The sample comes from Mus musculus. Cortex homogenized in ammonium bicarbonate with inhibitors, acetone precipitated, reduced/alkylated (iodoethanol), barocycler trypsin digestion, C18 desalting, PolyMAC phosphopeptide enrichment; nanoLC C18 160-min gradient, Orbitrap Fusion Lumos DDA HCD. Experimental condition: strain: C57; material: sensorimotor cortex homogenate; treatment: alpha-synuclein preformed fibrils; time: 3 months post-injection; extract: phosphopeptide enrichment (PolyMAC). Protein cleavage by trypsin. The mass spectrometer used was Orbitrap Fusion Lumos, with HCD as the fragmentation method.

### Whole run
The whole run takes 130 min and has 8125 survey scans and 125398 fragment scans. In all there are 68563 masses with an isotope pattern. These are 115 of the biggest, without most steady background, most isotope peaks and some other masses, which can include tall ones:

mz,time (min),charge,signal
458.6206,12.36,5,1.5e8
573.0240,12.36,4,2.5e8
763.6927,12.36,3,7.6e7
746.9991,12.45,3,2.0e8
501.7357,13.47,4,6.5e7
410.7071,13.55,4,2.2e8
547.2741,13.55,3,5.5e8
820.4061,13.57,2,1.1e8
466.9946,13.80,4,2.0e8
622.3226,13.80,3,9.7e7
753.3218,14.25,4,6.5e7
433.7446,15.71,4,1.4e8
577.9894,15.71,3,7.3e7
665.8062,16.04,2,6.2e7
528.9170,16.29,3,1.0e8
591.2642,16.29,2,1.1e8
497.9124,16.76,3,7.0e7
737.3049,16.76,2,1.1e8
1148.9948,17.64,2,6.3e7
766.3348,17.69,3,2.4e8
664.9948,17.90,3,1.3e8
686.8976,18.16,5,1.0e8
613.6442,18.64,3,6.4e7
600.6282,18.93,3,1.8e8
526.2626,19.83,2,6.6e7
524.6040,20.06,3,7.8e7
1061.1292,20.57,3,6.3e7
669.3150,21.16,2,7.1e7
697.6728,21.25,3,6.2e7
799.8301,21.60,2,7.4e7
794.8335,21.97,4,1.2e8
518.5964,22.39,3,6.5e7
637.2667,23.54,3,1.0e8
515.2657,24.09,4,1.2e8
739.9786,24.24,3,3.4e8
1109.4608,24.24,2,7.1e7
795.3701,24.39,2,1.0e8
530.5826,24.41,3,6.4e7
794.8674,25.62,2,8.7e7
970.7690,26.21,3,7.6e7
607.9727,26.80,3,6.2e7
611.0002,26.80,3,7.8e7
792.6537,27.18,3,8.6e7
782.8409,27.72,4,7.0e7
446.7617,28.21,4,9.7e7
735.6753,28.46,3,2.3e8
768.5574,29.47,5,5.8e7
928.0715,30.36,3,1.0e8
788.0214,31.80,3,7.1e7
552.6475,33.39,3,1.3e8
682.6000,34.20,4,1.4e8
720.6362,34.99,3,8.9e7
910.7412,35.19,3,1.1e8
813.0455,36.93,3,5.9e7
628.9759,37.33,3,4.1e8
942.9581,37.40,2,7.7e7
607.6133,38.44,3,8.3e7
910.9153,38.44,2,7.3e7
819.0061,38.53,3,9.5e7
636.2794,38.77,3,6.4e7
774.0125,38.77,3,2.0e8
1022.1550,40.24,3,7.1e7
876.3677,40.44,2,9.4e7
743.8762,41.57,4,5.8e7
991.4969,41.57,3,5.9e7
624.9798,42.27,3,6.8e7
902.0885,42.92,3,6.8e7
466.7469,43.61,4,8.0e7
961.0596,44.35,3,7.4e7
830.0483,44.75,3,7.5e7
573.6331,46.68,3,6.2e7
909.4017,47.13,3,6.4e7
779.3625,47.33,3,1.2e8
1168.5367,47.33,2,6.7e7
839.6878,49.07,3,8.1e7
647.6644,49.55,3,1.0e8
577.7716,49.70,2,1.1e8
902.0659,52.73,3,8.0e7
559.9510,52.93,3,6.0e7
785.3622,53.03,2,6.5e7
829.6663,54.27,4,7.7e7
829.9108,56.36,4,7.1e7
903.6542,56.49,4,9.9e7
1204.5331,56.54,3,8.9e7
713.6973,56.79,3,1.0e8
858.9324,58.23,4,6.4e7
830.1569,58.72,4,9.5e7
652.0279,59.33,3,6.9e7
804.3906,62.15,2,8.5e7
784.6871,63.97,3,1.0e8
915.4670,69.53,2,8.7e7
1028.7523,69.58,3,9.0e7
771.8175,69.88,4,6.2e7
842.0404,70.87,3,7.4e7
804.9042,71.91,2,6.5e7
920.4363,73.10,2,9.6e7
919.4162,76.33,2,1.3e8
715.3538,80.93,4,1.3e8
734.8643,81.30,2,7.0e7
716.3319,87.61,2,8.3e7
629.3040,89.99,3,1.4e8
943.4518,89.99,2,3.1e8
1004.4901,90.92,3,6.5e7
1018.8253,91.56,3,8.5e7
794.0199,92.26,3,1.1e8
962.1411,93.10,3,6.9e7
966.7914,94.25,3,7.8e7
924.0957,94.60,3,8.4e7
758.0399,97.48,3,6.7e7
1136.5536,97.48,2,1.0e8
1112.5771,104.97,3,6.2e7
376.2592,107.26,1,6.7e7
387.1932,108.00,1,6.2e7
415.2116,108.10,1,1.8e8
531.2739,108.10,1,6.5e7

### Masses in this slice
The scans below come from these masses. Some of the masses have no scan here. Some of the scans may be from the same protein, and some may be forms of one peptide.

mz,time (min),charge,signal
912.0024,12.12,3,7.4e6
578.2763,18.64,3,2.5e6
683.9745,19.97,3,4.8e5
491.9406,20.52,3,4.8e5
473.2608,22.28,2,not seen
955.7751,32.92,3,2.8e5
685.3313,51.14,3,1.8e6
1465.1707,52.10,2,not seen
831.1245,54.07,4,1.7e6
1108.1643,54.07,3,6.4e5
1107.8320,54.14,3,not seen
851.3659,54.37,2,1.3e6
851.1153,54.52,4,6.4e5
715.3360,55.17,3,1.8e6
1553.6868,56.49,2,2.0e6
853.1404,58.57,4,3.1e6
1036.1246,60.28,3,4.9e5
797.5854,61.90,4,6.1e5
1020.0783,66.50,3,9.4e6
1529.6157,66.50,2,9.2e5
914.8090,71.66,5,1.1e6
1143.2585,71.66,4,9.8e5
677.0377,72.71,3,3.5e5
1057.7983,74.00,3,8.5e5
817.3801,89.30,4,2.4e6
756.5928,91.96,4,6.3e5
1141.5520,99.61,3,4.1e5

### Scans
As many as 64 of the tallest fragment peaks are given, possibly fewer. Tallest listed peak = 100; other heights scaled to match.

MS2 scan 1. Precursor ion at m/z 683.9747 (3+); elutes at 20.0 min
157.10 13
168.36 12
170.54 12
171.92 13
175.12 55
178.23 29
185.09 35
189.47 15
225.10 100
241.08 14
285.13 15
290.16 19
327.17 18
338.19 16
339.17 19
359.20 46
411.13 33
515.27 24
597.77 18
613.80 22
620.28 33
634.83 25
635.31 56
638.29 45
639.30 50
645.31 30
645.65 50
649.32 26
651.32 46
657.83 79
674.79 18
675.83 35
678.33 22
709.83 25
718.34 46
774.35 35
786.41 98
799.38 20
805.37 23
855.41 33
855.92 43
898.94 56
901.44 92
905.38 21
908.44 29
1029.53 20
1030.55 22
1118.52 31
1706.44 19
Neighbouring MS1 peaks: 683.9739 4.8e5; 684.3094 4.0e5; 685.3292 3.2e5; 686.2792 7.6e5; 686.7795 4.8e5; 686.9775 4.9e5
Labelled peaks:
  175.12 y1
  359.20 y3
  786.41 y7
  901.44 y8
  1029.53 y9
  515.27 y9²⁺
  657.83 y12²⁺
  225.10 b2
  285.13 b6²⁺
  638.29 b7-H3PO4
  651.32 prec-H3PO4³⁺
Possible peptides:
#1 HSLSGSS[Phospho]PGMKDTPQTPSR 50%
#2 HSLS[Phospho]GSSPGMKDTPQTPSR 25%
#3 HSLSGS[Phospho]SPGMKDTPQTPSR 20%
The fragments leave the site open.

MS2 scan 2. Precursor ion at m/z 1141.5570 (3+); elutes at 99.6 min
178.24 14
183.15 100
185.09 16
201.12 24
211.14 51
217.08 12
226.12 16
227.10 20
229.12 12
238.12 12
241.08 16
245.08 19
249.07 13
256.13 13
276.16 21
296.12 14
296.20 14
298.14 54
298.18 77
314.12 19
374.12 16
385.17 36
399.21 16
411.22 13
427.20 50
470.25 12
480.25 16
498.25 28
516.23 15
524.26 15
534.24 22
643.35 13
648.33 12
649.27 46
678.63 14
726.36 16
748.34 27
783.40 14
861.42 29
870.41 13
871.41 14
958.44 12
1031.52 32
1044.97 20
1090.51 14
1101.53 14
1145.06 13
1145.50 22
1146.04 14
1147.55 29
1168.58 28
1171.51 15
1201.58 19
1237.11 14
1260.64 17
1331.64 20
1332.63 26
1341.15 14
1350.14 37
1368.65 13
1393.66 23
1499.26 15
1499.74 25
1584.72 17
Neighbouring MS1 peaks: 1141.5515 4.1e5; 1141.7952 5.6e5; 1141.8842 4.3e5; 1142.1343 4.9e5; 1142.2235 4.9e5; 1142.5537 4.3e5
Labelled peaks:
  276.16 y2
  534.24 y4
  649.27 y5
  748.34 y6
  861.42 y7
  1031.52 y9
  1168.58 y10
  1331.64 y11
  1044.97 y18²⁺
  1101.53 y19²⁺
  1145.06 y20²⁺
  1201.58 y21²⁺
  1237.11 y22²⁺
  1350.14 y24²⁺
  1393.66 y25²⁺
  314.12 b3
  427.20 b4
  524.26 b5
  516.23 y4-H2O
  1341.15 y24-H2O²⁺
  399.21 a4
  298.14 internal PEA
  298.18 internal PIS
  374.12 internal DEE
  385.17 internal SPEA
  411.22 internal PEAL
  498.25 internal PEALS
Possible peptides:
#1 C[Pyro-carbamidomethyl]GLLPISPEALSLGDVAYHDYHGILVDEEEK 70%

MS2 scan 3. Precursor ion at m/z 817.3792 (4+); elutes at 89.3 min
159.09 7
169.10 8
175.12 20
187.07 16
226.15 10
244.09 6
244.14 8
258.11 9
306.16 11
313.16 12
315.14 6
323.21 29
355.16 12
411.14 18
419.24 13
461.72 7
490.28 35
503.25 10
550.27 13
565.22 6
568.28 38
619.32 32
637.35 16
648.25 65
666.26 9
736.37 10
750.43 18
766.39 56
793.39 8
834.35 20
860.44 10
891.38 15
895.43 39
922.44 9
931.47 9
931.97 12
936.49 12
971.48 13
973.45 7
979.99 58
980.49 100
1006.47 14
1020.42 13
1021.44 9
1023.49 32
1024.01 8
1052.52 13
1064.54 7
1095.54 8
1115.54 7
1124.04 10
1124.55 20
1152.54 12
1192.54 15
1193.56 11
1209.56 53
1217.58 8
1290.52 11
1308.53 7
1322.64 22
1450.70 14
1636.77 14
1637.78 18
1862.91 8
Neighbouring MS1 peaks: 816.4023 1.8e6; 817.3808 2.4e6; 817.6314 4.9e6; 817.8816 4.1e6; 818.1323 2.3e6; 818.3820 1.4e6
Labelled peaks:
  175.12 y1
  306.16 y2
  419.24 y3
  490.28 y4
  619.32 y5
  766.39 y6
  895.43 y7
  1023.49 y8
  1152.54 y9
  1209.56 y10
  1322.64 y11
  1450.70 y12
  1636.77 y13
  931.47 y15²⁺
  979.99 y16²⁺
  1095.54 y19²⁺
  1124.04 y20²⁺
  244.14 b2
  411.14 b3
  565.22 b5
  666.26 b6
  834.35 b8
  891.38 b9
  1020.42 b10
  1308.53 b14
  1006.47 y8-NH3
  503.25 y8-H2O²⁺
  1192.54 y10-NH3
  971.48 y16-NH3²⁺
  1115.54 y20-NH3²⁺
  313.16 b3-H3PO4
  568.28 b6-H3PO4
  648.25 b6-H2O
  736.37 b8-H3PO4
  793.39 b9-H3PO4
  922.44 b10-H3PO4
  461.72 b10-H3PO4²⁺
  1290.52 b14-H2O
  980.49 b20-H3PO4²⁺
  169.10 internal PA
  187.07 internal GE
  226.15 internal PK
  244.09 internal GEG
  258.11 internal EQ
  323.21 internal PPK
  355.16 internal PAGE
  637.35 internal PPKWQ
  750.43 internal PPKWQI
  159.09 imm. W
  931.97 y15²⁺ M+1
  1124.55 y20²⁺ M+1
  1637.78 y13 M+1
Possible peptides:
#1 SRS[Phospho]PGTPAGEGSGSPPKWQIGEQEFEALMR 98%

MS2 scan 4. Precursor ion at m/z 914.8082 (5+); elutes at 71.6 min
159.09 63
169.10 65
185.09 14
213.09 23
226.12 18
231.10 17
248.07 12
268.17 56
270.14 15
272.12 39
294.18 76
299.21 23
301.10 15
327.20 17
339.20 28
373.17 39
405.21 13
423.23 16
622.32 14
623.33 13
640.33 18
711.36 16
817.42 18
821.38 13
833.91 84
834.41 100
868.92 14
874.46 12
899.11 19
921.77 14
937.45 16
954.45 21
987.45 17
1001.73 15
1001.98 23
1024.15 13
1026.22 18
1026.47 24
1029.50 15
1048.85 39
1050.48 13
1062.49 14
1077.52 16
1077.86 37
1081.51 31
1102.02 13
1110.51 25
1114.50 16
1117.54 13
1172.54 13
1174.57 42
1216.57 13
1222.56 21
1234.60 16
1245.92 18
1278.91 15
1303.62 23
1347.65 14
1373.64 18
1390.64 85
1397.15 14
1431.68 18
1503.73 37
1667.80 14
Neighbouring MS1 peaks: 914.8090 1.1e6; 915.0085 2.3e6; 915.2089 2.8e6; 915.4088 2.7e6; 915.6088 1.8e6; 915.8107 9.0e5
Labelled peaks:
  294.18 y2
  423.23 y3
  623.33 y5
  833.91 y14²⁺
  1174.57 y20²⁺
  272.12 b3
  373.17 b4
  640.33 b7
  711.36 b8
  405.21 y3-H2O
  868.92 y15-NH3²⁺
  937.45 y16-NH3²⁺
  1102.02 y19-NH3²⁺
  1234.60 y21-NH3²⁺
  1347.65 y23-NH3²⁺
  622.32 b7-H2O
  268.17 internal PAV
  270.14 internal TPA
  339.20 internal PAVA
  159.09 imm. W
  834.41 y14²⁺ M+1
Possible peptides:
#1 AAETPAVASC[Carbamidomethyl]WS[Phospho]GPQVS[Phospho]PEHKELSHSPPRENSFESSLEFK 25%
#2 AAETPAVASC[Carbamidomethyl]WSGPQVS[Phospho]PEHKELSHS[Phospho]PPRENSFESSLEFK 25%
#3 AAETPAVAS[Phospho]C[Carbamidomethyl]WSGPQVS[Phospho]PEHKELSHSPPRENSFESSLEFK 10%
#4 AAETPAVASC[Carbamidomethyl]WSGPQVS[Phospho]PEHKELS[Phospho]HSPPRENSFESSLEFK 10%
The fragments leave the site open.
Likely co-fragmented peptide: GVGIISEGNETVEDIAAR (2+, m/z 915.47): b4 327.20, y8 874.46, y13 1390.64, y14 1503.73

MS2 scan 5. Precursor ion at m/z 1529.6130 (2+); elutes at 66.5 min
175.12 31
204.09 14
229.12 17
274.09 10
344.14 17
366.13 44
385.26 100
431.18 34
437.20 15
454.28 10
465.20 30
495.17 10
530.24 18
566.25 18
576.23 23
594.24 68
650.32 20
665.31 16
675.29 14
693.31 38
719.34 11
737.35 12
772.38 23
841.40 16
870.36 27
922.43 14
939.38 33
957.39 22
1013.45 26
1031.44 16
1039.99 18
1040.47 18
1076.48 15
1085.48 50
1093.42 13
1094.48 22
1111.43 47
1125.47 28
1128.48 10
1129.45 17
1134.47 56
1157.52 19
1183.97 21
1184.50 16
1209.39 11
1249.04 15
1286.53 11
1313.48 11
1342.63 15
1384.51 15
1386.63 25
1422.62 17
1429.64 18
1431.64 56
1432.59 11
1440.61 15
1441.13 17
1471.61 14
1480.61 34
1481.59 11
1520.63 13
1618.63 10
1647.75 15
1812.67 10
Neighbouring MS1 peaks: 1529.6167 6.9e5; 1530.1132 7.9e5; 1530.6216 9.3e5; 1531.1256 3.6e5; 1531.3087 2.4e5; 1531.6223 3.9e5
Labelled peaks:
  175.12 y1
  385.26 y3
  870.36 y7
  1209.39 y10
  366.13 b3
  465.20 b4
  594.24 b5
  693.31 b6
  1342.63 b13
  1429.64 b14
  1647.75 b16
  454.28 y4-H3PO4
  772.38 y7-H3PO4
  939.38 y8-H3PO4
  1111.43 y10-H3PO4
  1313.48 y12-H3PO4
  1384.51 y13-H3PO4
  1618.63 y15-H3PO4
  1812.67 y17-H3PO4
  957.39 y18-H3PO4²⁺
  1134.47 y22-H3PO4²⁺
  576.23 b5-H2O
  675.29 b6-H2O
  437.20 a4
  566.25 a5
  1480.61 prec-H3PO4²⁺
  1520.63 prec-H2O²⁺
  229.12 internal VE
  344.14 internal DVE
  431.18 internal SDVE
Possible peptides:
#1 YSDVEVPASVTGHSFASDGDS[Phospho]GTC[Carbamidomethyl]S[Phospho]PLR 95%

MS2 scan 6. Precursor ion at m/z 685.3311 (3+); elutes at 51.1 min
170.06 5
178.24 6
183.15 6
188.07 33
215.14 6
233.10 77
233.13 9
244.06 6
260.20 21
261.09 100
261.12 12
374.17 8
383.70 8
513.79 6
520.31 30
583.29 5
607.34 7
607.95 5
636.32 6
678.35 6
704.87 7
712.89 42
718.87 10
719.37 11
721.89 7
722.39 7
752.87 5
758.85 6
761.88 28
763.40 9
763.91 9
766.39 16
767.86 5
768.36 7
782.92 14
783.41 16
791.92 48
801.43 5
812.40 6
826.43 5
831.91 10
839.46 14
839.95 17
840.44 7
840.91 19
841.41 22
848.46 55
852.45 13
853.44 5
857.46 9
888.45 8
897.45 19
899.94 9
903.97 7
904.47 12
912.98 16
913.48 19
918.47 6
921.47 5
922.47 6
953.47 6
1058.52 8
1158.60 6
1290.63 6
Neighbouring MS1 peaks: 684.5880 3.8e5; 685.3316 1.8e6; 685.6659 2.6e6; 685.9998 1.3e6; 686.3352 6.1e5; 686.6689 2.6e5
Labelled peaks:
  260.20 y2
  520.31 y4
  607.34 y5
  852.45 y8
  761.88 y13²⁺
  812.40 y14²⁺
  840.91 y15²⁺
  897.45 y16²⁺
  261.09 b2
  374.17 b3
  921.47 y9-H3PO4
  1058.52 y10-H3PO4
  712.89 y13-H3PO4²⁺
  752.87 y13-H2O²⁺
  763.40 y14-H3PO4²⁺
  791.92 y15-H3PO4²⁺
  831.91 y15-H2O²⁺
  848.46 y16-H3PO4²⁺
  888.45 y16-H2O²⁺
  912.98 y17-H3PO4²⁺
  953.47 y17-NH3²⁺
  233.10 a2
  233.13 internal PY-CO
  261.12 internal PY
  763.91 y14-H3PO4²⁺ M+1
  841.41 y15²⁺ M+1
  913.48 y17-H3PO4²⁺ M+1
  922.47 y9-H3PO4 M+1
Possible peptides:
#1 MELGTPLRHS[Phospho]GSTSPYLK 95%

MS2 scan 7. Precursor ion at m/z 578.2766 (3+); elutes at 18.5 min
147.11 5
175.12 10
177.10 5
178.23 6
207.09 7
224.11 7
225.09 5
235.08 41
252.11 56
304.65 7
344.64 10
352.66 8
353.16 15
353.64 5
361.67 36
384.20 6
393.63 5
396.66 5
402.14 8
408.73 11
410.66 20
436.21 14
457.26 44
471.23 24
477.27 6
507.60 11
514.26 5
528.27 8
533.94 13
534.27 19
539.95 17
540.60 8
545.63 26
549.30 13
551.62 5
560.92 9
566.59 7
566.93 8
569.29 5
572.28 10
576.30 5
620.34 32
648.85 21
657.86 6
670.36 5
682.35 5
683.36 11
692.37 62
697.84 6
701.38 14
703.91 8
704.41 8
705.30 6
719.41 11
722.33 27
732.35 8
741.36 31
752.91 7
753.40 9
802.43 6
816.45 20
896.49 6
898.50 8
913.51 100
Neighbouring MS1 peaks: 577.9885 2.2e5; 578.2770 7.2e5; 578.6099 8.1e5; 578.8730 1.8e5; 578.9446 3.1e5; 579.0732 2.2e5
Labelled peaks:
  175.12 y1
  436.21 y4
  549.30 y5
  620.34 y6
  719.41 y7
  816.45 y8
  408.73 y8²⁺
  913.51 y9
  457.26 y9²⁺
  697.84 y13²⁺
  741.36 y14²⁺
  252.11 b2
  410.66 b7²⁺
  896.49 y9-NH3
  648.85 y13-H3PO4²⁺
  692.37 y14-H3PO4²⁺
  732.35 y14-H2O²⁺
  235.08 b2-NH3
  722.33 b7-H3PO4
  361.67 b7-H3PO4²⁺
  402.14 b7-NH3²⁺
  224.11 a2
Possible peptides:
#1 NHSGS[Phospho]RTPPVALSSSR 70%
#2 NHSGSRT[Phospho]PPVALSSSR 20%
#3 NHS[Phospho]GSRTPPVALSSSR 10%
The fragments leave the site open.

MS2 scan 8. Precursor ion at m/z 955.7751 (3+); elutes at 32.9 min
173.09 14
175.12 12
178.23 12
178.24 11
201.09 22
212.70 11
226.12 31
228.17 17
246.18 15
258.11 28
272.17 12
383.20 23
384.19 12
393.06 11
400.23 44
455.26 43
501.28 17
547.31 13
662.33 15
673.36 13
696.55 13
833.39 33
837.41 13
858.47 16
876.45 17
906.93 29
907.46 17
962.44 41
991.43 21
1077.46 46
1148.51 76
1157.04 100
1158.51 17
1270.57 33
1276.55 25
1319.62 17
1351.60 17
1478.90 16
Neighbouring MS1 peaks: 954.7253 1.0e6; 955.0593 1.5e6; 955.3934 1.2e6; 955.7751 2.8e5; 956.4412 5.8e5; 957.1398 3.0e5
Labelled peaks:
  175.12 y1
  400.23 y3
  501.28 y4
  673.36 y6
  833.39 y7
  962.44 y8
  1077.46 y9
  1148.51 y10
  1276.55 y11
  1157.04 y21²⁺
  228.17 b2
  383.20 y3-NH3
  1270.57 y24-H3PO4²⁺
  455.26 b5-H3PO4
  173.09 internal TA
  226.12 internal PQ
Possible peptides:
#1 VKSGT[Phospho]PPRPGSVTNMQADEC[Carbamidomethyl]TATPQR 60%
#2 VKS[Phospho]GTPPRPGSVTNMQADEC[Carbamidomethyl]TATPQR 30%
The fragments leave the site open.

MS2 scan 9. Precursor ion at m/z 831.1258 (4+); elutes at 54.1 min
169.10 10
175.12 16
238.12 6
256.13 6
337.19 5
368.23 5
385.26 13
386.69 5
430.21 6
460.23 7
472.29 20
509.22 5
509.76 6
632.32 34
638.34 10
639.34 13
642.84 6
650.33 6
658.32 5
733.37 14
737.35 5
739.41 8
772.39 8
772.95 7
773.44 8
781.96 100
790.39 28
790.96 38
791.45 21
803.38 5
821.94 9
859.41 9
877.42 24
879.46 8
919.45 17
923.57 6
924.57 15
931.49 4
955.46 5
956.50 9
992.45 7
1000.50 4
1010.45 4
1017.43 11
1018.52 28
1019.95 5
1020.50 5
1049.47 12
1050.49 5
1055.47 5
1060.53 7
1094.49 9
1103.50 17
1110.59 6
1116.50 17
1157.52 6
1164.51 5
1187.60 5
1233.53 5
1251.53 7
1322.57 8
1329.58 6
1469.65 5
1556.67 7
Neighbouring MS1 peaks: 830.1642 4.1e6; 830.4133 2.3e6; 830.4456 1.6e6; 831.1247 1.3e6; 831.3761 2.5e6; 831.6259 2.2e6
Labelled peaks:
  175.12 y1
  385.26 y3
  472.29 y4
  632.32 y5
  733.37 y6
  790.39 y7
  877.42 y8
  992.45 y9
  1049.47 y10
  1251.53 y12
  1322.57 y13
  1469.65 y14
  1556.67 y15
  1103.50 y22²⁺
  1017.43 b8
  509.22 b8²⁺
  1116.50 b9
  368.23 y3-NH3
  386.69 y7-H2O²⁺
  859.41 y8-H2O
  430.21 y8-H2O²⁺
  1010.45 y20-H2O²⁺
  1094.49 y22-H2O²⁺
  919.45 b8-H3PO4
  460.23 b8-H3PO4²⁺
  1018.52 b9-H3PO4
  509.76 b9-H3PO4²⁺
  169.10 internal PA
  238.12 internal PAS-H2O
  256.13 internal PAS
Possible peptides:
#1 SKKYS[Phospho]DVEVPASVTGHSFASDGDSGTC[Carbamidomethyl]SPLR 50%
#2 S[Phospho]KKYSDVEVPASVTGHSFASDGDSGTC[Carbamidomethyl]SPLR 50%
The fragments leave the site open.

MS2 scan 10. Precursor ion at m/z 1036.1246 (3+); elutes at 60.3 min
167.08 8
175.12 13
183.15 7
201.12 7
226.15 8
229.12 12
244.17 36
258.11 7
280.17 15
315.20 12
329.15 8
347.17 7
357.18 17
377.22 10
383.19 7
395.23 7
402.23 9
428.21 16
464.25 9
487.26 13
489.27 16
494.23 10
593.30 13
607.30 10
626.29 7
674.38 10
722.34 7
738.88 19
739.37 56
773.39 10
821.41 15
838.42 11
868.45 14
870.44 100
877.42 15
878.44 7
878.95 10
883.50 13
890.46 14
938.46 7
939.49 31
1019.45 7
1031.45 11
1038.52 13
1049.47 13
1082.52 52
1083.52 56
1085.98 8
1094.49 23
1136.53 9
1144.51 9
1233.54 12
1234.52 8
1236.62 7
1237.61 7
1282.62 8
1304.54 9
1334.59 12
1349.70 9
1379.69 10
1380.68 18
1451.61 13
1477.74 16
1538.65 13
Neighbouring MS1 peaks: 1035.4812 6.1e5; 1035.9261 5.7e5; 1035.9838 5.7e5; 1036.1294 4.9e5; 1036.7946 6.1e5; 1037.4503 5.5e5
Labelled peaks:
  175.12 y1
  877.42 y8
  1049.47 y10
  494.23 b4
  593.30 b5
  722.34 b6
  821.41 b7
  1031.45 y10-H2O
  1304.54 y13-H3PO4
  1451.61 y14-H3PO4
  1538.65 y15-H3PO4
  1094.49 y22-H3PO4²⁺
Possible peptides:
#1 KYSDVEVPASVTGHSFAS[Phospho]DGDSGTC[Carbamidomethyl]SPLR 85%

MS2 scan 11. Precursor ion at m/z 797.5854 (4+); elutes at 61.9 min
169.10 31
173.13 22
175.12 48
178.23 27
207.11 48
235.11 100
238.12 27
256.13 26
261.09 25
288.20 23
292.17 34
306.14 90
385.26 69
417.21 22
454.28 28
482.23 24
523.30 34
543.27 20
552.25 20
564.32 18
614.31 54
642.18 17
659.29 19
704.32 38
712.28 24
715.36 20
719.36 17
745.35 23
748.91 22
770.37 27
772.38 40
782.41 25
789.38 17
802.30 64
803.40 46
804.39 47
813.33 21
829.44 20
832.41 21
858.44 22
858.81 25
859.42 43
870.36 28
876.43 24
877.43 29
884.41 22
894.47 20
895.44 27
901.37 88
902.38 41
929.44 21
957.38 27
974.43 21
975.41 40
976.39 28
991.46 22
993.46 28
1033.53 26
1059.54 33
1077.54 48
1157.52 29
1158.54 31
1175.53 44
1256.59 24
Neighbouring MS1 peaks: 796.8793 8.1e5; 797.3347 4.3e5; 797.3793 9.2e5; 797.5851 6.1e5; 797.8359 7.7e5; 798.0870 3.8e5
Labelled peaks:
  175.12 y1
  288.20 y2
  385.26 y3
  552.25 y4
  712.28 y5
  813.33 y6
  870.36 y7
  957.38 y8
  292.17 b2
  802.30 b6
  901.37 b7
  454.28 y4-H3PO4
  614.31 y5-H3PO4
  715.36 y6-H3PO4
  772.38 y7-H3PO4
  974.43 y9-H3PO4
  704.32 b6-H3PO4
  803.40 b7-H3PO4
  770.37 b15-H3PO4²⁺
  238.12 internal PAS-H2O
  256.13 internal PAS
  306.14 internal SFA
Possible peptides:
#1 KYS[Phospho]DVEVPASVTGHSFASDGDSGTC[Carbamidomethyl]S[Phospho]PLR as its M+1 isotope 90%

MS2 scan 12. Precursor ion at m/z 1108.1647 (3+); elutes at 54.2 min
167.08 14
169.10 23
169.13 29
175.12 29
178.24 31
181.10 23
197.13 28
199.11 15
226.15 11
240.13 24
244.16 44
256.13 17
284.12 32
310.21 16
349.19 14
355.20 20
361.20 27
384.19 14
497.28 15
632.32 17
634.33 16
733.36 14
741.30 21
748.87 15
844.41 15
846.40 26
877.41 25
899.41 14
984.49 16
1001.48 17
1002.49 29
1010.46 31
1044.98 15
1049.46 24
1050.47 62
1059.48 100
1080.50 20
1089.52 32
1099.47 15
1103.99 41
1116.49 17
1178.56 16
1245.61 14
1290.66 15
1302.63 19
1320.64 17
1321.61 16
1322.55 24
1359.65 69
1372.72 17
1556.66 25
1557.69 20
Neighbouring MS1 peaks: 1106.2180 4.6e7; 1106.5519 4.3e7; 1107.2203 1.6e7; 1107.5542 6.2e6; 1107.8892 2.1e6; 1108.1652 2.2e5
Labelled peaks:
  175.12 y1
  632.32 y5
  733.36 y6
  877.41 y8
  1049.46 y10
  1322.55 y13
  1556.66 y15
  1116.49 b9
  1099.47 b9-NH3
  1050.47 y10 M+1
Possible peptides:
#1 S[Phospho]KKYSDVEVPASVTGHSFASDGDSGTC[Carbamidomethyl]SPLR as its M+1 isotope 45%
#2 SKKY[Phospho]SDVEVPASVTGHSFASDGDSGTC[Carbamidomethyl]SPLR as its M+1 isotope 25%
#3 SKKYS[Phospho]DVEVPASVTGHSFASDGDSGTC[Carbamidomethyl]SPLR as its M+1 isotope 15%
The fragments leave the site open.

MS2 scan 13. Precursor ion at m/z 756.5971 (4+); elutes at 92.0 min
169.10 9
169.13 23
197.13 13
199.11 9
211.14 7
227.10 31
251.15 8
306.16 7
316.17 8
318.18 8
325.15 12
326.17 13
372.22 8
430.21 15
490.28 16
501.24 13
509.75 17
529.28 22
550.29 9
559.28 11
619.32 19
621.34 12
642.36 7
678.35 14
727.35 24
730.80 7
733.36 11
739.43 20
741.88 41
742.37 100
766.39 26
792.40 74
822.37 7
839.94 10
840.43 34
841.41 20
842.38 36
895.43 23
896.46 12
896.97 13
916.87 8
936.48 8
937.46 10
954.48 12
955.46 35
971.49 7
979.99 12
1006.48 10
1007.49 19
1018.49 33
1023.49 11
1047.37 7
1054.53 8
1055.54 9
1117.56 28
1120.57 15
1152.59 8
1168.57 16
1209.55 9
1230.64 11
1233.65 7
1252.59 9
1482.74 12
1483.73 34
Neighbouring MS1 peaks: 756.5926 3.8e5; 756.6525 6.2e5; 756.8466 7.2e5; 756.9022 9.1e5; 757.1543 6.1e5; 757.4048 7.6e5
Relative to scan 3, the neutral mass is about 243.13 Da lighter. The peaks in common include that scan's y2, y4, y5, y6, y7, y8, y10 and y16²⁺.
Labelled peaks:
  306.16 y2
  490.28 y4
  619.32 y5
  766.39 y6
  895.43 y7
  1023.49 y8
  1209.55 y10
  979.99 y16²⁺
  1252.59 y23²⁺
  971.49 y16-NH3²⁺
  325.15 b4-H3PO4
  1047.37 b12-H2O
Possible peptides:
#1 S[Phospho]PGTPAGEGSGSPPKWQIGEQEFEALMR 70%
#2 SPGT[Phospho]PAGEGSGSPPKWQIGEQEFEALMR 20%
The fragments leave the site open.
Likely co-fragmented peptide: HIADLAGNPEVILPVPAFNVINGGSHAGNK (4+, m/z 756.16): b2 251.15, y3 318.18, b6 621.34, b7 678.35, y8 727.35, b8 792.40, b10 1018.49, b11 1117.56, b12 1230.64, y15 1482.74

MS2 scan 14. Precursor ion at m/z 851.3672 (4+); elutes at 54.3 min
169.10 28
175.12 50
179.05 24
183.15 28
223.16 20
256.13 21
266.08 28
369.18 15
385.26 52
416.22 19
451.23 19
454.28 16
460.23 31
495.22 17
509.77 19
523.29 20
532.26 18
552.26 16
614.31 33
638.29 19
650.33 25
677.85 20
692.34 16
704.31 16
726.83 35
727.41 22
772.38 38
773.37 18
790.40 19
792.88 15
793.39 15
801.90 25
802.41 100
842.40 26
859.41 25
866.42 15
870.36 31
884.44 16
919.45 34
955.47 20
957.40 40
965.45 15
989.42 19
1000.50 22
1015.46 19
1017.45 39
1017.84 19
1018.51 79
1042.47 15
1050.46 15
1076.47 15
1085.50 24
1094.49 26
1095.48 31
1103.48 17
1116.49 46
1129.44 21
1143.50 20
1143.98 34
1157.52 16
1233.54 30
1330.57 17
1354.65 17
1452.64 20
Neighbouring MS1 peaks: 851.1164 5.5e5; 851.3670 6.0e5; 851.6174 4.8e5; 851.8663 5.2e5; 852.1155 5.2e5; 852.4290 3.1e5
Labelled peaks:
  175.12 y1
  385.26 y3
  552.26 y4
  870.36 y7
  957.40 y8
  1129.44 y10
  1143.50 y22²⁺
  1116.49 b9
  454.28 y4-H3PO4
  614.31 y5-H3PO4
  772.38 y7-H3PO4
  859.41 y8-H3PO4
  1233.54 y12-H3PO4
  1094.49 y22-H3PO4²⁺
  790.40 b7-H3PO4
  919.45 b8-H3PO4
  460.23 b8-H3PO4²⁺
  1018.51 b9-H3PO4
  509.77 b9-H3PO4²⁺
  726.83 b13-H2O²⁺
  169.10 internal PA
  256.13 internal PAS
Possible peptides:
#1 S[Phospho]KKYSDVEVPASVTGHSFASDGDSGTC[Carbamidomethyl]S[Phospho]PLR as its M+1 isotope 50%
#2 SKKYS[Phospho]DVEVPASVTGHSFASDGDSGTC[Carbamidomethyl]S[Phospho]PLR as its M+1 isotope 40%
The fragments leave the site open.

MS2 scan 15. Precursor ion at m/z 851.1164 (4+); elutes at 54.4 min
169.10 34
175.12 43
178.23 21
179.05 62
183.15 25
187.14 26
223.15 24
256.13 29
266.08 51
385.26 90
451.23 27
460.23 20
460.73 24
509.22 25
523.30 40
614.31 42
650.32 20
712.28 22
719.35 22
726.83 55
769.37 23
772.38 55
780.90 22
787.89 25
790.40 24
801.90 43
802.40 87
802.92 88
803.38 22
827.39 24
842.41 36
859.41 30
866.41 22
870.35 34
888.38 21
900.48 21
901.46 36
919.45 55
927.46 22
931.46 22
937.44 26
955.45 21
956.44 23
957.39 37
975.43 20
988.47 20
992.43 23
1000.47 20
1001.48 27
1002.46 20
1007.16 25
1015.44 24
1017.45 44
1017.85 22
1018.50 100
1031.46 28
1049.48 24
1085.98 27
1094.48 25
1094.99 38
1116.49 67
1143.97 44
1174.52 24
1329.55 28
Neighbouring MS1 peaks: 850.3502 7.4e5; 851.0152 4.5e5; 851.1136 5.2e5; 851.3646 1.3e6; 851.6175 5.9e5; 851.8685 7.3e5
Labelled peaks:
  175.12 y1
  385.26 y3
  712.28 y5
  870.35 y7
  957.39 y8
  888.38 b7
  509.22 b8²⁺
  1116.49 b9
  1000.47 b18²⁺
  614.31 y5-H3PO4
  772.38 y7-H3PO4
  859.41 y8-H3PO4
  1031.46 y10-H3PO4
  1094.48 y22-H3PO4²⁺
  790.40 b7-H3PO4
  919.45 b8-H3PO4
  460.23 b8-H3PO4²⁺
  726.83 b13-H2O²⁺
  256.13 internal PAS
Possible peptides:
#1 SKKYS[Phospho]DVEVPASVTGHSFASDGDSGTC[Carbamidomethyl]S[Phospho]PLR 50%
#2 S[Phospho]KKYSDVEVPASVTGHSFASDGDSGTC[Carbamidomethyl]S[Phospho]PLR 40%
The fragments leave the site open.

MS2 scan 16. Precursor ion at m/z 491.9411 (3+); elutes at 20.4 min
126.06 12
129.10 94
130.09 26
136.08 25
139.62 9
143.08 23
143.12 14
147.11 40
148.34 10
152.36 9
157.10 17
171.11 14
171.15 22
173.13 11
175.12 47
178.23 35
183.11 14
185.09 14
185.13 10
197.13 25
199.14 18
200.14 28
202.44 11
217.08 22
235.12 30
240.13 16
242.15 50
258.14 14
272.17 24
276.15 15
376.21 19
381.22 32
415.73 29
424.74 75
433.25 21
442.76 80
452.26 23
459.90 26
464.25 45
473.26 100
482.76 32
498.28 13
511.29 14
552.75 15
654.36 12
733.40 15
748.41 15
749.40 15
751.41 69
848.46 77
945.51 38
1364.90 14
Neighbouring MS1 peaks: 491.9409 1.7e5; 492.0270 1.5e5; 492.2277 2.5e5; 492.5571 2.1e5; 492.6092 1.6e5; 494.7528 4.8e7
Labelled peaks:
  147.11 y1
  381.22 y3
  452.26 y4
  654.36 y6
  751.41 y7
  376.21 y7²⁺
  848.46 y8
  424.74 y8²⁺
  945.51 y9
  473.26 y9²⁺
  143.08 b2
  242.15 b3
  129.10 y1-H2O
  130.09 y1-NH3
  733.40 y7-H2O
  415.73 y8-H2O²⁺
  464.25 y9-H2O²⁺
  511.29 b6-H2O
  143.12 internal AV-CO
  157.10 internal SP-CO
  171.11 internal AV
  171.15 internal VV-CO
  185.09 internal SP
  199.14 internal VV
  235.12 internal PH
Possible peptides:
#1 AAVVTSPPPTTAPHK 99%

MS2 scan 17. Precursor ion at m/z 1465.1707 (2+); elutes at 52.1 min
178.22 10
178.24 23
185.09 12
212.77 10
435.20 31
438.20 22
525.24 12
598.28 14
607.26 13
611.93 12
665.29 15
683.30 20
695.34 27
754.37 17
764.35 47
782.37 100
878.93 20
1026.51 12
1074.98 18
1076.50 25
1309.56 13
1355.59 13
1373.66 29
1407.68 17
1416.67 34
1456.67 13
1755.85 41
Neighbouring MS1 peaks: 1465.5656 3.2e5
Labelled peaks:
  435.20 y4
  607.26 y6
  1373.66 y13
  1755.85 y17
  185.09 b2
  525.24 b5
  683.30 b7
  782.37 b8
  665.29 b7-H2O
  764.35 b8-H2O
  1076.50 b11-H3PO4
  754.37 a8
  1456.67 prec-NH3²⁺
  438.20 internal PPDQ
  598.28 internal PDQSAV
Possible peptides:
#1 SPPDQSAVPNT[Phospho]PPSTPVKLEEAGDGC[Carbamidomethyl]AK 85%

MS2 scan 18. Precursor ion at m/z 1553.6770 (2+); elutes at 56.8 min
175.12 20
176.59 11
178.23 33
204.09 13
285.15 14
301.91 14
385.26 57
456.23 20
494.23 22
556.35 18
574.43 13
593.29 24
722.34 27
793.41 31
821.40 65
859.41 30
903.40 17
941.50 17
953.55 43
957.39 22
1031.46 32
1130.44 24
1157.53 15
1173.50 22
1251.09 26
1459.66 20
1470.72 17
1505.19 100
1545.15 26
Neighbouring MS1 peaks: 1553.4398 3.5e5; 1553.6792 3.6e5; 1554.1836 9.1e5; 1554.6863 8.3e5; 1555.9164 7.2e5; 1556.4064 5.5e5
The same neutral mass as scan 10, in a different charge state, but 4 min earlier. A modification may sit on another residue here, which would move the fragments between the two sites. Shared peaks include that scan's b4, b5, b6, b7 and y1.
Labelled peaks:
  175.12 y1
  385.26 y3
  957.39 y8
  494.23 b4
  593.29 b5
  722.34 b6
  821.40 b7
  1470.72 b14
  859.41 y8-H3PO4
  1031.46 y10-H3PO4
  793.41 a7
  1545.15 prec-NH3²⁺
Possible peptides:
#1 KYSDVEVPASVTGHSFASDGDSGTC[Carbamidomethyl]S[Phospho]PLR 75%
#2 KYSDVEVPASVTGHSFASDGDS[Phospho]GTC[Carbamidomethyl]SPLR 5%
#3 KYSDVEVPASVTGHSFASDGDSGT[Phospho]C[Carbamidomethyl]SPLR 5%
The fragments leave the site open.

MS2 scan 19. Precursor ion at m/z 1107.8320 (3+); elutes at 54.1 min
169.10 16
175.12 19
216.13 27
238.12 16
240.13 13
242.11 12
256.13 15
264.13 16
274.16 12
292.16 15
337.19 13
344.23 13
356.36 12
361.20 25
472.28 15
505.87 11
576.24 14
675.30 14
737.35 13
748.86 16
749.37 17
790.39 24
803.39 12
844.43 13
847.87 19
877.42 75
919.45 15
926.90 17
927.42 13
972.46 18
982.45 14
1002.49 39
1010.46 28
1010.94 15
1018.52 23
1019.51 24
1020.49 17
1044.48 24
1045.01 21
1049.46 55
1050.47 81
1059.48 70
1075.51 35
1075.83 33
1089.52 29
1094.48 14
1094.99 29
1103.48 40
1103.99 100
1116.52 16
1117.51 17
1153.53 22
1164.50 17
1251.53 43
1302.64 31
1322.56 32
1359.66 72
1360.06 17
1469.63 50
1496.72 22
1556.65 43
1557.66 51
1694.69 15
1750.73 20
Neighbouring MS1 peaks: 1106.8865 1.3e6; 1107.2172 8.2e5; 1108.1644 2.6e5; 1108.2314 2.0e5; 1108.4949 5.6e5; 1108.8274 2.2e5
Compared with scan 10, this peptide measures about 215.12 Da heavier. The peaks in common include scan 10's y1, y8 and y10.
Labelled peaks:
  175.12 y1
  472.28 y4
  790.39 y7
  877.42 y8
  1049.46 y10
  1164.50 y11
  1251.53 y12
  1322.56 y13
  1469.63 y14
  1556.65 y15
  1750.73 y17
  1103.48 y22²⁺
  216.13 b2
  344.23 b3
  1116.52 b9
  1010.46 y20-H2O²⁺
  1010.94 y20-NH3²⁺
  1094.48 y22-H2O²⁺
  1094.99 y22-NH3²⁺
  919.45 b8-H3PO4
  1018.52 b9-H3PO4
  238.12 internal PAS-H2O
  256.13 internal PAS
  1019.51 b9-H3PO4 M+1
  1103.99 y22²⁺ M+1
  1557.66 y15 M+1
Possible peptides:
#1 SKKYS[Phospho]DVEVPASVTGHSFASDGDSGTC[Carbamidomethyl]SPLR 85%
#2 S[Phospho]KKYSDVEVPASVTGHSFASDGDSGTC[Carbamidomethyl]SPLR 10%
The fragments leave the site open.

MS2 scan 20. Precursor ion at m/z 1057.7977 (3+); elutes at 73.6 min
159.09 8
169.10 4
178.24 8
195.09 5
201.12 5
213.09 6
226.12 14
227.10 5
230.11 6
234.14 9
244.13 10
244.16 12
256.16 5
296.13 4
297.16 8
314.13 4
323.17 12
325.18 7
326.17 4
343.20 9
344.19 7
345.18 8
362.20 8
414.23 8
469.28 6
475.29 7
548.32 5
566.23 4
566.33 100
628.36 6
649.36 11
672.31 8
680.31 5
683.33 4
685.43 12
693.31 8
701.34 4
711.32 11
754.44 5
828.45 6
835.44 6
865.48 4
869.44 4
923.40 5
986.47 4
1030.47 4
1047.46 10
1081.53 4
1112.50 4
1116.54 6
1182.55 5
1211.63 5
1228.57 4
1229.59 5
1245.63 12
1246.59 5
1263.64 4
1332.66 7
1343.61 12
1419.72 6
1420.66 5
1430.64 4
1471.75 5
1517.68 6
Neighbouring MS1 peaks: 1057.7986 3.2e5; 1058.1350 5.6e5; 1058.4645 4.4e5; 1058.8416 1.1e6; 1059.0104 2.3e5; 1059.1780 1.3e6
Labelled peaks:
  234.14 y2
  362.20 y3
  475.29 y4
  685.43 y6
  195.09 b2
  296.13 b3
  711.32 b6
  923.40 b8
  344.19 y3-H2O
  345.18 y3-NH3
  754.44 y7-H3PO4
  1420.66 y12-NH3
  693.31 b6-H2O
  314.13 internal PDT
  326.17 internal PEV
  159.09 imm. W
Possible peptides:
#1 GHTQTWPDTSS[Phospho]PEVMQTQVES[Phospho]PLLQSK 50%
#2 GHTQTWPDTSSPEVMQT[Phospho]QVES[Phospho]PLLQSK 25%
#3 GHTQTWPDTS[Phospho]SPEVMQTQVES[Phospho]PLLQSK 10%
#4 GHTQTWPDT[Phospho]SSPEVMQTQVES[Phospho]PLLQSK 5%
The fragments leave the site open.

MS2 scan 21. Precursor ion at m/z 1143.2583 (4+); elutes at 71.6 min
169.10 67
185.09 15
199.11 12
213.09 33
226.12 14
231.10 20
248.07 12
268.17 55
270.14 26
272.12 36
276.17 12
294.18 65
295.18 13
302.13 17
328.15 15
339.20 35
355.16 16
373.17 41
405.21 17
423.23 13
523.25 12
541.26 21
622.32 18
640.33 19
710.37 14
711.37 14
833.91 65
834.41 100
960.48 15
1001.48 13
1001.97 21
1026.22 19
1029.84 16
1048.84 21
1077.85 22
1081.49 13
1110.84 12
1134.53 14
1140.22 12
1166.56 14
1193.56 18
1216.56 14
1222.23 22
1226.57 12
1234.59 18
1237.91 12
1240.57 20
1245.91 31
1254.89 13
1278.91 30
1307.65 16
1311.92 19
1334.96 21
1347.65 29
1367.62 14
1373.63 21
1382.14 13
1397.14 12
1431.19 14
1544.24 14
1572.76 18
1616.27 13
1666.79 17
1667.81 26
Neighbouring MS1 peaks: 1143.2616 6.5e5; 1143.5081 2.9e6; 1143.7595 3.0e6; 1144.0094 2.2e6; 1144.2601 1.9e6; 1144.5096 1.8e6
Labelled peaks:
  294.18 y2
  423.23 y3
  710.37 y6
  833.91 y14²⁺
  272.12 b3
  373.17 b4
  541.26 b6
  640.33 b7
  711.37 b8
  276.17 y2-H2O
  405.21 y3-H2O
  355.16 b4-H2O
  523.25 b6-H2O
  622.32 b7-H2O
  268.17 internal PAV
  270.14 internal TPA
  302.13 internal AET
  328.15 internal ETP
  339.20 internal PAVA
  834.41 y14²⁺ M+1
Possible peptides:
#1 AAETPAVASC[Carbamidomethyl]WSGPQVS[Phospho]PEHKELSHS[Phospho]PPRENSFESSLEFK 35%
#2 AAETPAVASC[Carbamidomethyl]WSGPQVS[Phospho]PEHKELS[Phospho]HSPPRENSFESSLEFK 15%
#3 AAETPAVASC[Carbamidomethyl]WS[Phospho]GPQVS[Phospho]PEHKELSHSPPRENSFESSLEFK 10%
#4 AAETPAVASC[Carbamidomethyl]WS[Phospho]GPQVSPEHKELSHS[Phospho]PPRENSFESSLEFK 10%
The fragments leave the site open.

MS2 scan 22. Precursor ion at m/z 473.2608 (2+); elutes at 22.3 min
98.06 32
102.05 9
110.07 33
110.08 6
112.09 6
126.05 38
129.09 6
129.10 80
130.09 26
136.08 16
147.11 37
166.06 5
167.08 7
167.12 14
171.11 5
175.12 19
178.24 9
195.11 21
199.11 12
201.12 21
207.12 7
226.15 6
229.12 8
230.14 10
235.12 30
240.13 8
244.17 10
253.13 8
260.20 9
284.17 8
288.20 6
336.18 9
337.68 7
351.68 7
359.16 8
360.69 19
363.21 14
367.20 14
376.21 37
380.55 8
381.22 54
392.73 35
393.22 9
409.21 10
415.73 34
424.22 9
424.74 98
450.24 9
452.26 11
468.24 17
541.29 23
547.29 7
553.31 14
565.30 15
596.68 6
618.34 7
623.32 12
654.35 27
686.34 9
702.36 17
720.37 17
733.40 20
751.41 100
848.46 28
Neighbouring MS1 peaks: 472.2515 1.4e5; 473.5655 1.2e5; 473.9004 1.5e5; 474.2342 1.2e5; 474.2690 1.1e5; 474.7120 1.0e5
Compared with scan 16, the neutral mass is about 528.29 Da lighter. Recurring here: scan 16's y1, y3, y4, y6, y7, y7²⁺, y8 and y8²⁺.
Labelled peaks:
  147.11 y1
  284.17 y2
  381.22 y3
  452.26 y4
  553.31 y5
  654.35 y6
  751.41 y7
  376.21 y7²⁺
  848.46 y8
  424.74 y8²⁺
  195.11 b2
  565.30 b6
  129.10 y1-H2O
  130.09 y1-NH3
  363.21 y3-H2O
  733.40 y7-H2O
  367.20 y7-H2O²⁺
  415.73 y8-H2O²⁺
  547.29 b6-H2O
  167.12 a2
  171.11 internal PT-CO
  199.11 internal PT
  207.12 internal PH-CO
  235.12 internal PH
  468.24 internal PPTTA
  110.07 imm. H
Possible peptides:
#1 PPPTTAPHK 99%

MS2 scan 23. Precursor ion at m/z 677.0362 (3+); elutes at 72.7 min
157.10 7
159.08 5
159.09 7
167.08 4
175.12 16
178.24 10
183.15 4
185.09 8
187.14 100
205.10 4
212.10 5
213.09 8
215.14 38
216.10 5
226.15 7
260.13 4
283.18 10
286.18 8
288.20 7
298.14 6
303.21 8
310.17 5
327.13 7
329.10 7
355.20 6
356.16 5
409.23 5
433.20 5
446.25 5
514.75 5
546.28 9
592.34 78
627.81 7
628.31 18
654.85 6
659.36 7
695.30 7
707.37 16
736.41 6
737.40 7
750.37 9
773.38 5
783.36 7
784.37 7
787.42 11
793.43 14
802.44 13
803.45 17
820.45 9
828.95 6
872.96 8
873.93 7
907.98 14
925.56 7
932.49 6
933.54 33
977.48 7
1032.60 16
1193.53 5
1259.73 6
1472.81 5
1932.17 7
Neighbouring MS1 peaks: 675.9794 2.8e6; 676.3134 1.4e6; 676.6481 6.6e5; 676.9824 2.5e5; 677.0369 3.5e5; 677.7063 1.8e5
Labelled peaks:
  310.17 y2
  592.34 y5
  707.37 y6
  820.45 y7
  933.54 y8
  1032.60 y9
  1259.73 y11
  736.41 y13²⁺
  793.43 y15²⁺
  828.95 y16²⁺
  907.98 y18²⁺
  215.14 b2
  286.18 b3
  802.44 y7-H2O
  355.20 b4-H2O
  187.14 a2
  159.08 internal AS
  185.09 internal PD-CO
  212.10 internal GGP
  213.09 internal PD
  216.10 internal SAG
  283.18 internal PGK
  327.13 internal PDN
Possible peptides:
#1 TLASAGGPDNLVLLDPGKYK 99%

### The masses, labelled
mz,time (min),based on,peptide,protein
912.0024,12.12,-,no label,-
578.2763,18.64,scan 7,NHSGS[Phospho]RTPPVALSSSR (site uncertain),Srrm2
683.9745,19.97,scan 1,HSLSGSS[Phospho]PGMKDTPQTPSR (site uncertain),Srrm2
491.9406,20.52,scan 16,AAVVTSPPPTTAPHK,Add1
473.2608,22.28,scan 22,PPPTTAPHK,Add1
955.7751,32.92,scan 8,VKSGT[Phospho]PPRPGSVTNMQADEC[Carbamidomethyl]TATPQR (site uncertain),Srrm2
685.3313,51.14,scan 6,MELGTPLRHS[Phospho]GSTSPYLK,Srrm2
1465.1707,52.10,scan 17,SPPDQSAVPNT[Phospho]PPSTPVKLEEAGDGC[Carbamidomethyl]AK,a variant or close relative of Add1
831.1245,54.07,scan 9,SKKYS[Phospho]DVEVPASVTGHSFASDGDSGTC[Carbamidomethyl]SPLR (site uncertain),Add1
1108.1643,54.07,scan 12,S[Phospho]KKYSDVEVPASVTGHSFASDGDSGTC[Carbamidomethyl]SPLR as its M+1 isotope (site uncertain),Add1
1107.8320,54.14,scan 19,SKKYS[Phospho]DVEVPASVTGHSFASDGDSGTC[Carbamidomethyl]SPLR (site uncertain),Add1
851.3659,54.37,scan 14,S[Phospho]KKYSDVEVPASVTGHSFASDGDSGTC[Carbamidomethyl]S[Phospho]PLR as its M+1 isotope (site uncertain),Add1
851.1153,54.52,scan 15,SKKYS[Phospho]DVEVPASVTGHSFASDGDSGTC[Carbamidomethyl]S[Phospho]PLR (site uncertain),Add1
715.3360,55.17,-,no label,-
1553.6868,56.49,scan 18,KYSDVEVPASVTGHSFASDGDSGTC[Carbamidomethyl]S[Phospho]PLR (site uncertain),Add1
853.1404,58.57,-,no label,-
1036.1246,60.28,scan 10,KYSDVEVPASVTGHSFAS[Phospho]DGDSGTC[Carbamidomethyl]SPLR,Add1
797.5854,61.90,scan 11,KYS[Phospho]DVEVPASVTGHSFASDGDSGTC[Carbamidomethyl]S[Phospho]PLR as its M+1 isotope,Add1
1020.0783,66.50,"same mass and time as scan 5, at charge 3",YSDVEVPASVTGHSFASDGDS[Phospho]GTC[Carbamidomethyl]S[Phospho]PLR,Add1
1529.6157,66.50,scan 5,YSDVEVPASVTGHSFASDGDS[Phospho]GTC[Carbamidomethyl]S[Phospho]PLR,Add1
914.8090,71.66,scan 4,AAETPAVASC[Carbamidomethyl]WS[Phospho]GPQVS[Phospho]PEHKELSHSPPRENSFESSLEFK (only a guess),"Srrm2, if the peptide is right"
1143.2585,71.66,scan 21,AAETPAVASC[Carbamidomethyl]WSGPQVS[Phospho]PEHKELSHS[Phospho]PPRENSFESSLEFK (only a guess),"Srrm2, if the peptide is right"
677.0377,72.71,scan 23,TLASAGGPDNLVLLDPGKYK,Add1
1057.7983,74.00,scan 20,GHTQTWPDTSS[Phospho]PEVMQTQVES[Phospho]PLLQSK (site uncertain),Srrm2
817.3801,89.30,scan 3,SRS[Phospho]PGTPAGEGSGSPPKWQIGEQEFEALMR,Add1
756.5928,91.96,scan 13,S[Phospho]PGTPAGEGSGSPPKWQIGEQEFEALMR (site uncertain),Add1
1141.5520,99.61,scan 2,C[Pyro-carbamidomethyl]GLLPISPEALSLGDVAYHDYHGILVDEEEK (uncertain),"Add1, if the peptide is right"

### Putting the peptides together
- Scans 1, 6, 7, 8 and 20: 5 peptides of Serine/arginine repetitive matrix protein 2 (Srrm2, Q8BTI8). These scans cover residues 819-844, 951-968, 1028-1054, 1413-1431 and 2050-2065 of its 2703 residues. Scans 4 and 21 may belong here too.
- Scans 3, 5, 9, 10, 11, 12, 13, 14, 15, 16, 17, 18, 19, 22 and 23: 9 peptides of Alpha-adducin (Add1, Q9QYC0) or of its close relatives. Scan 2 may belong here too.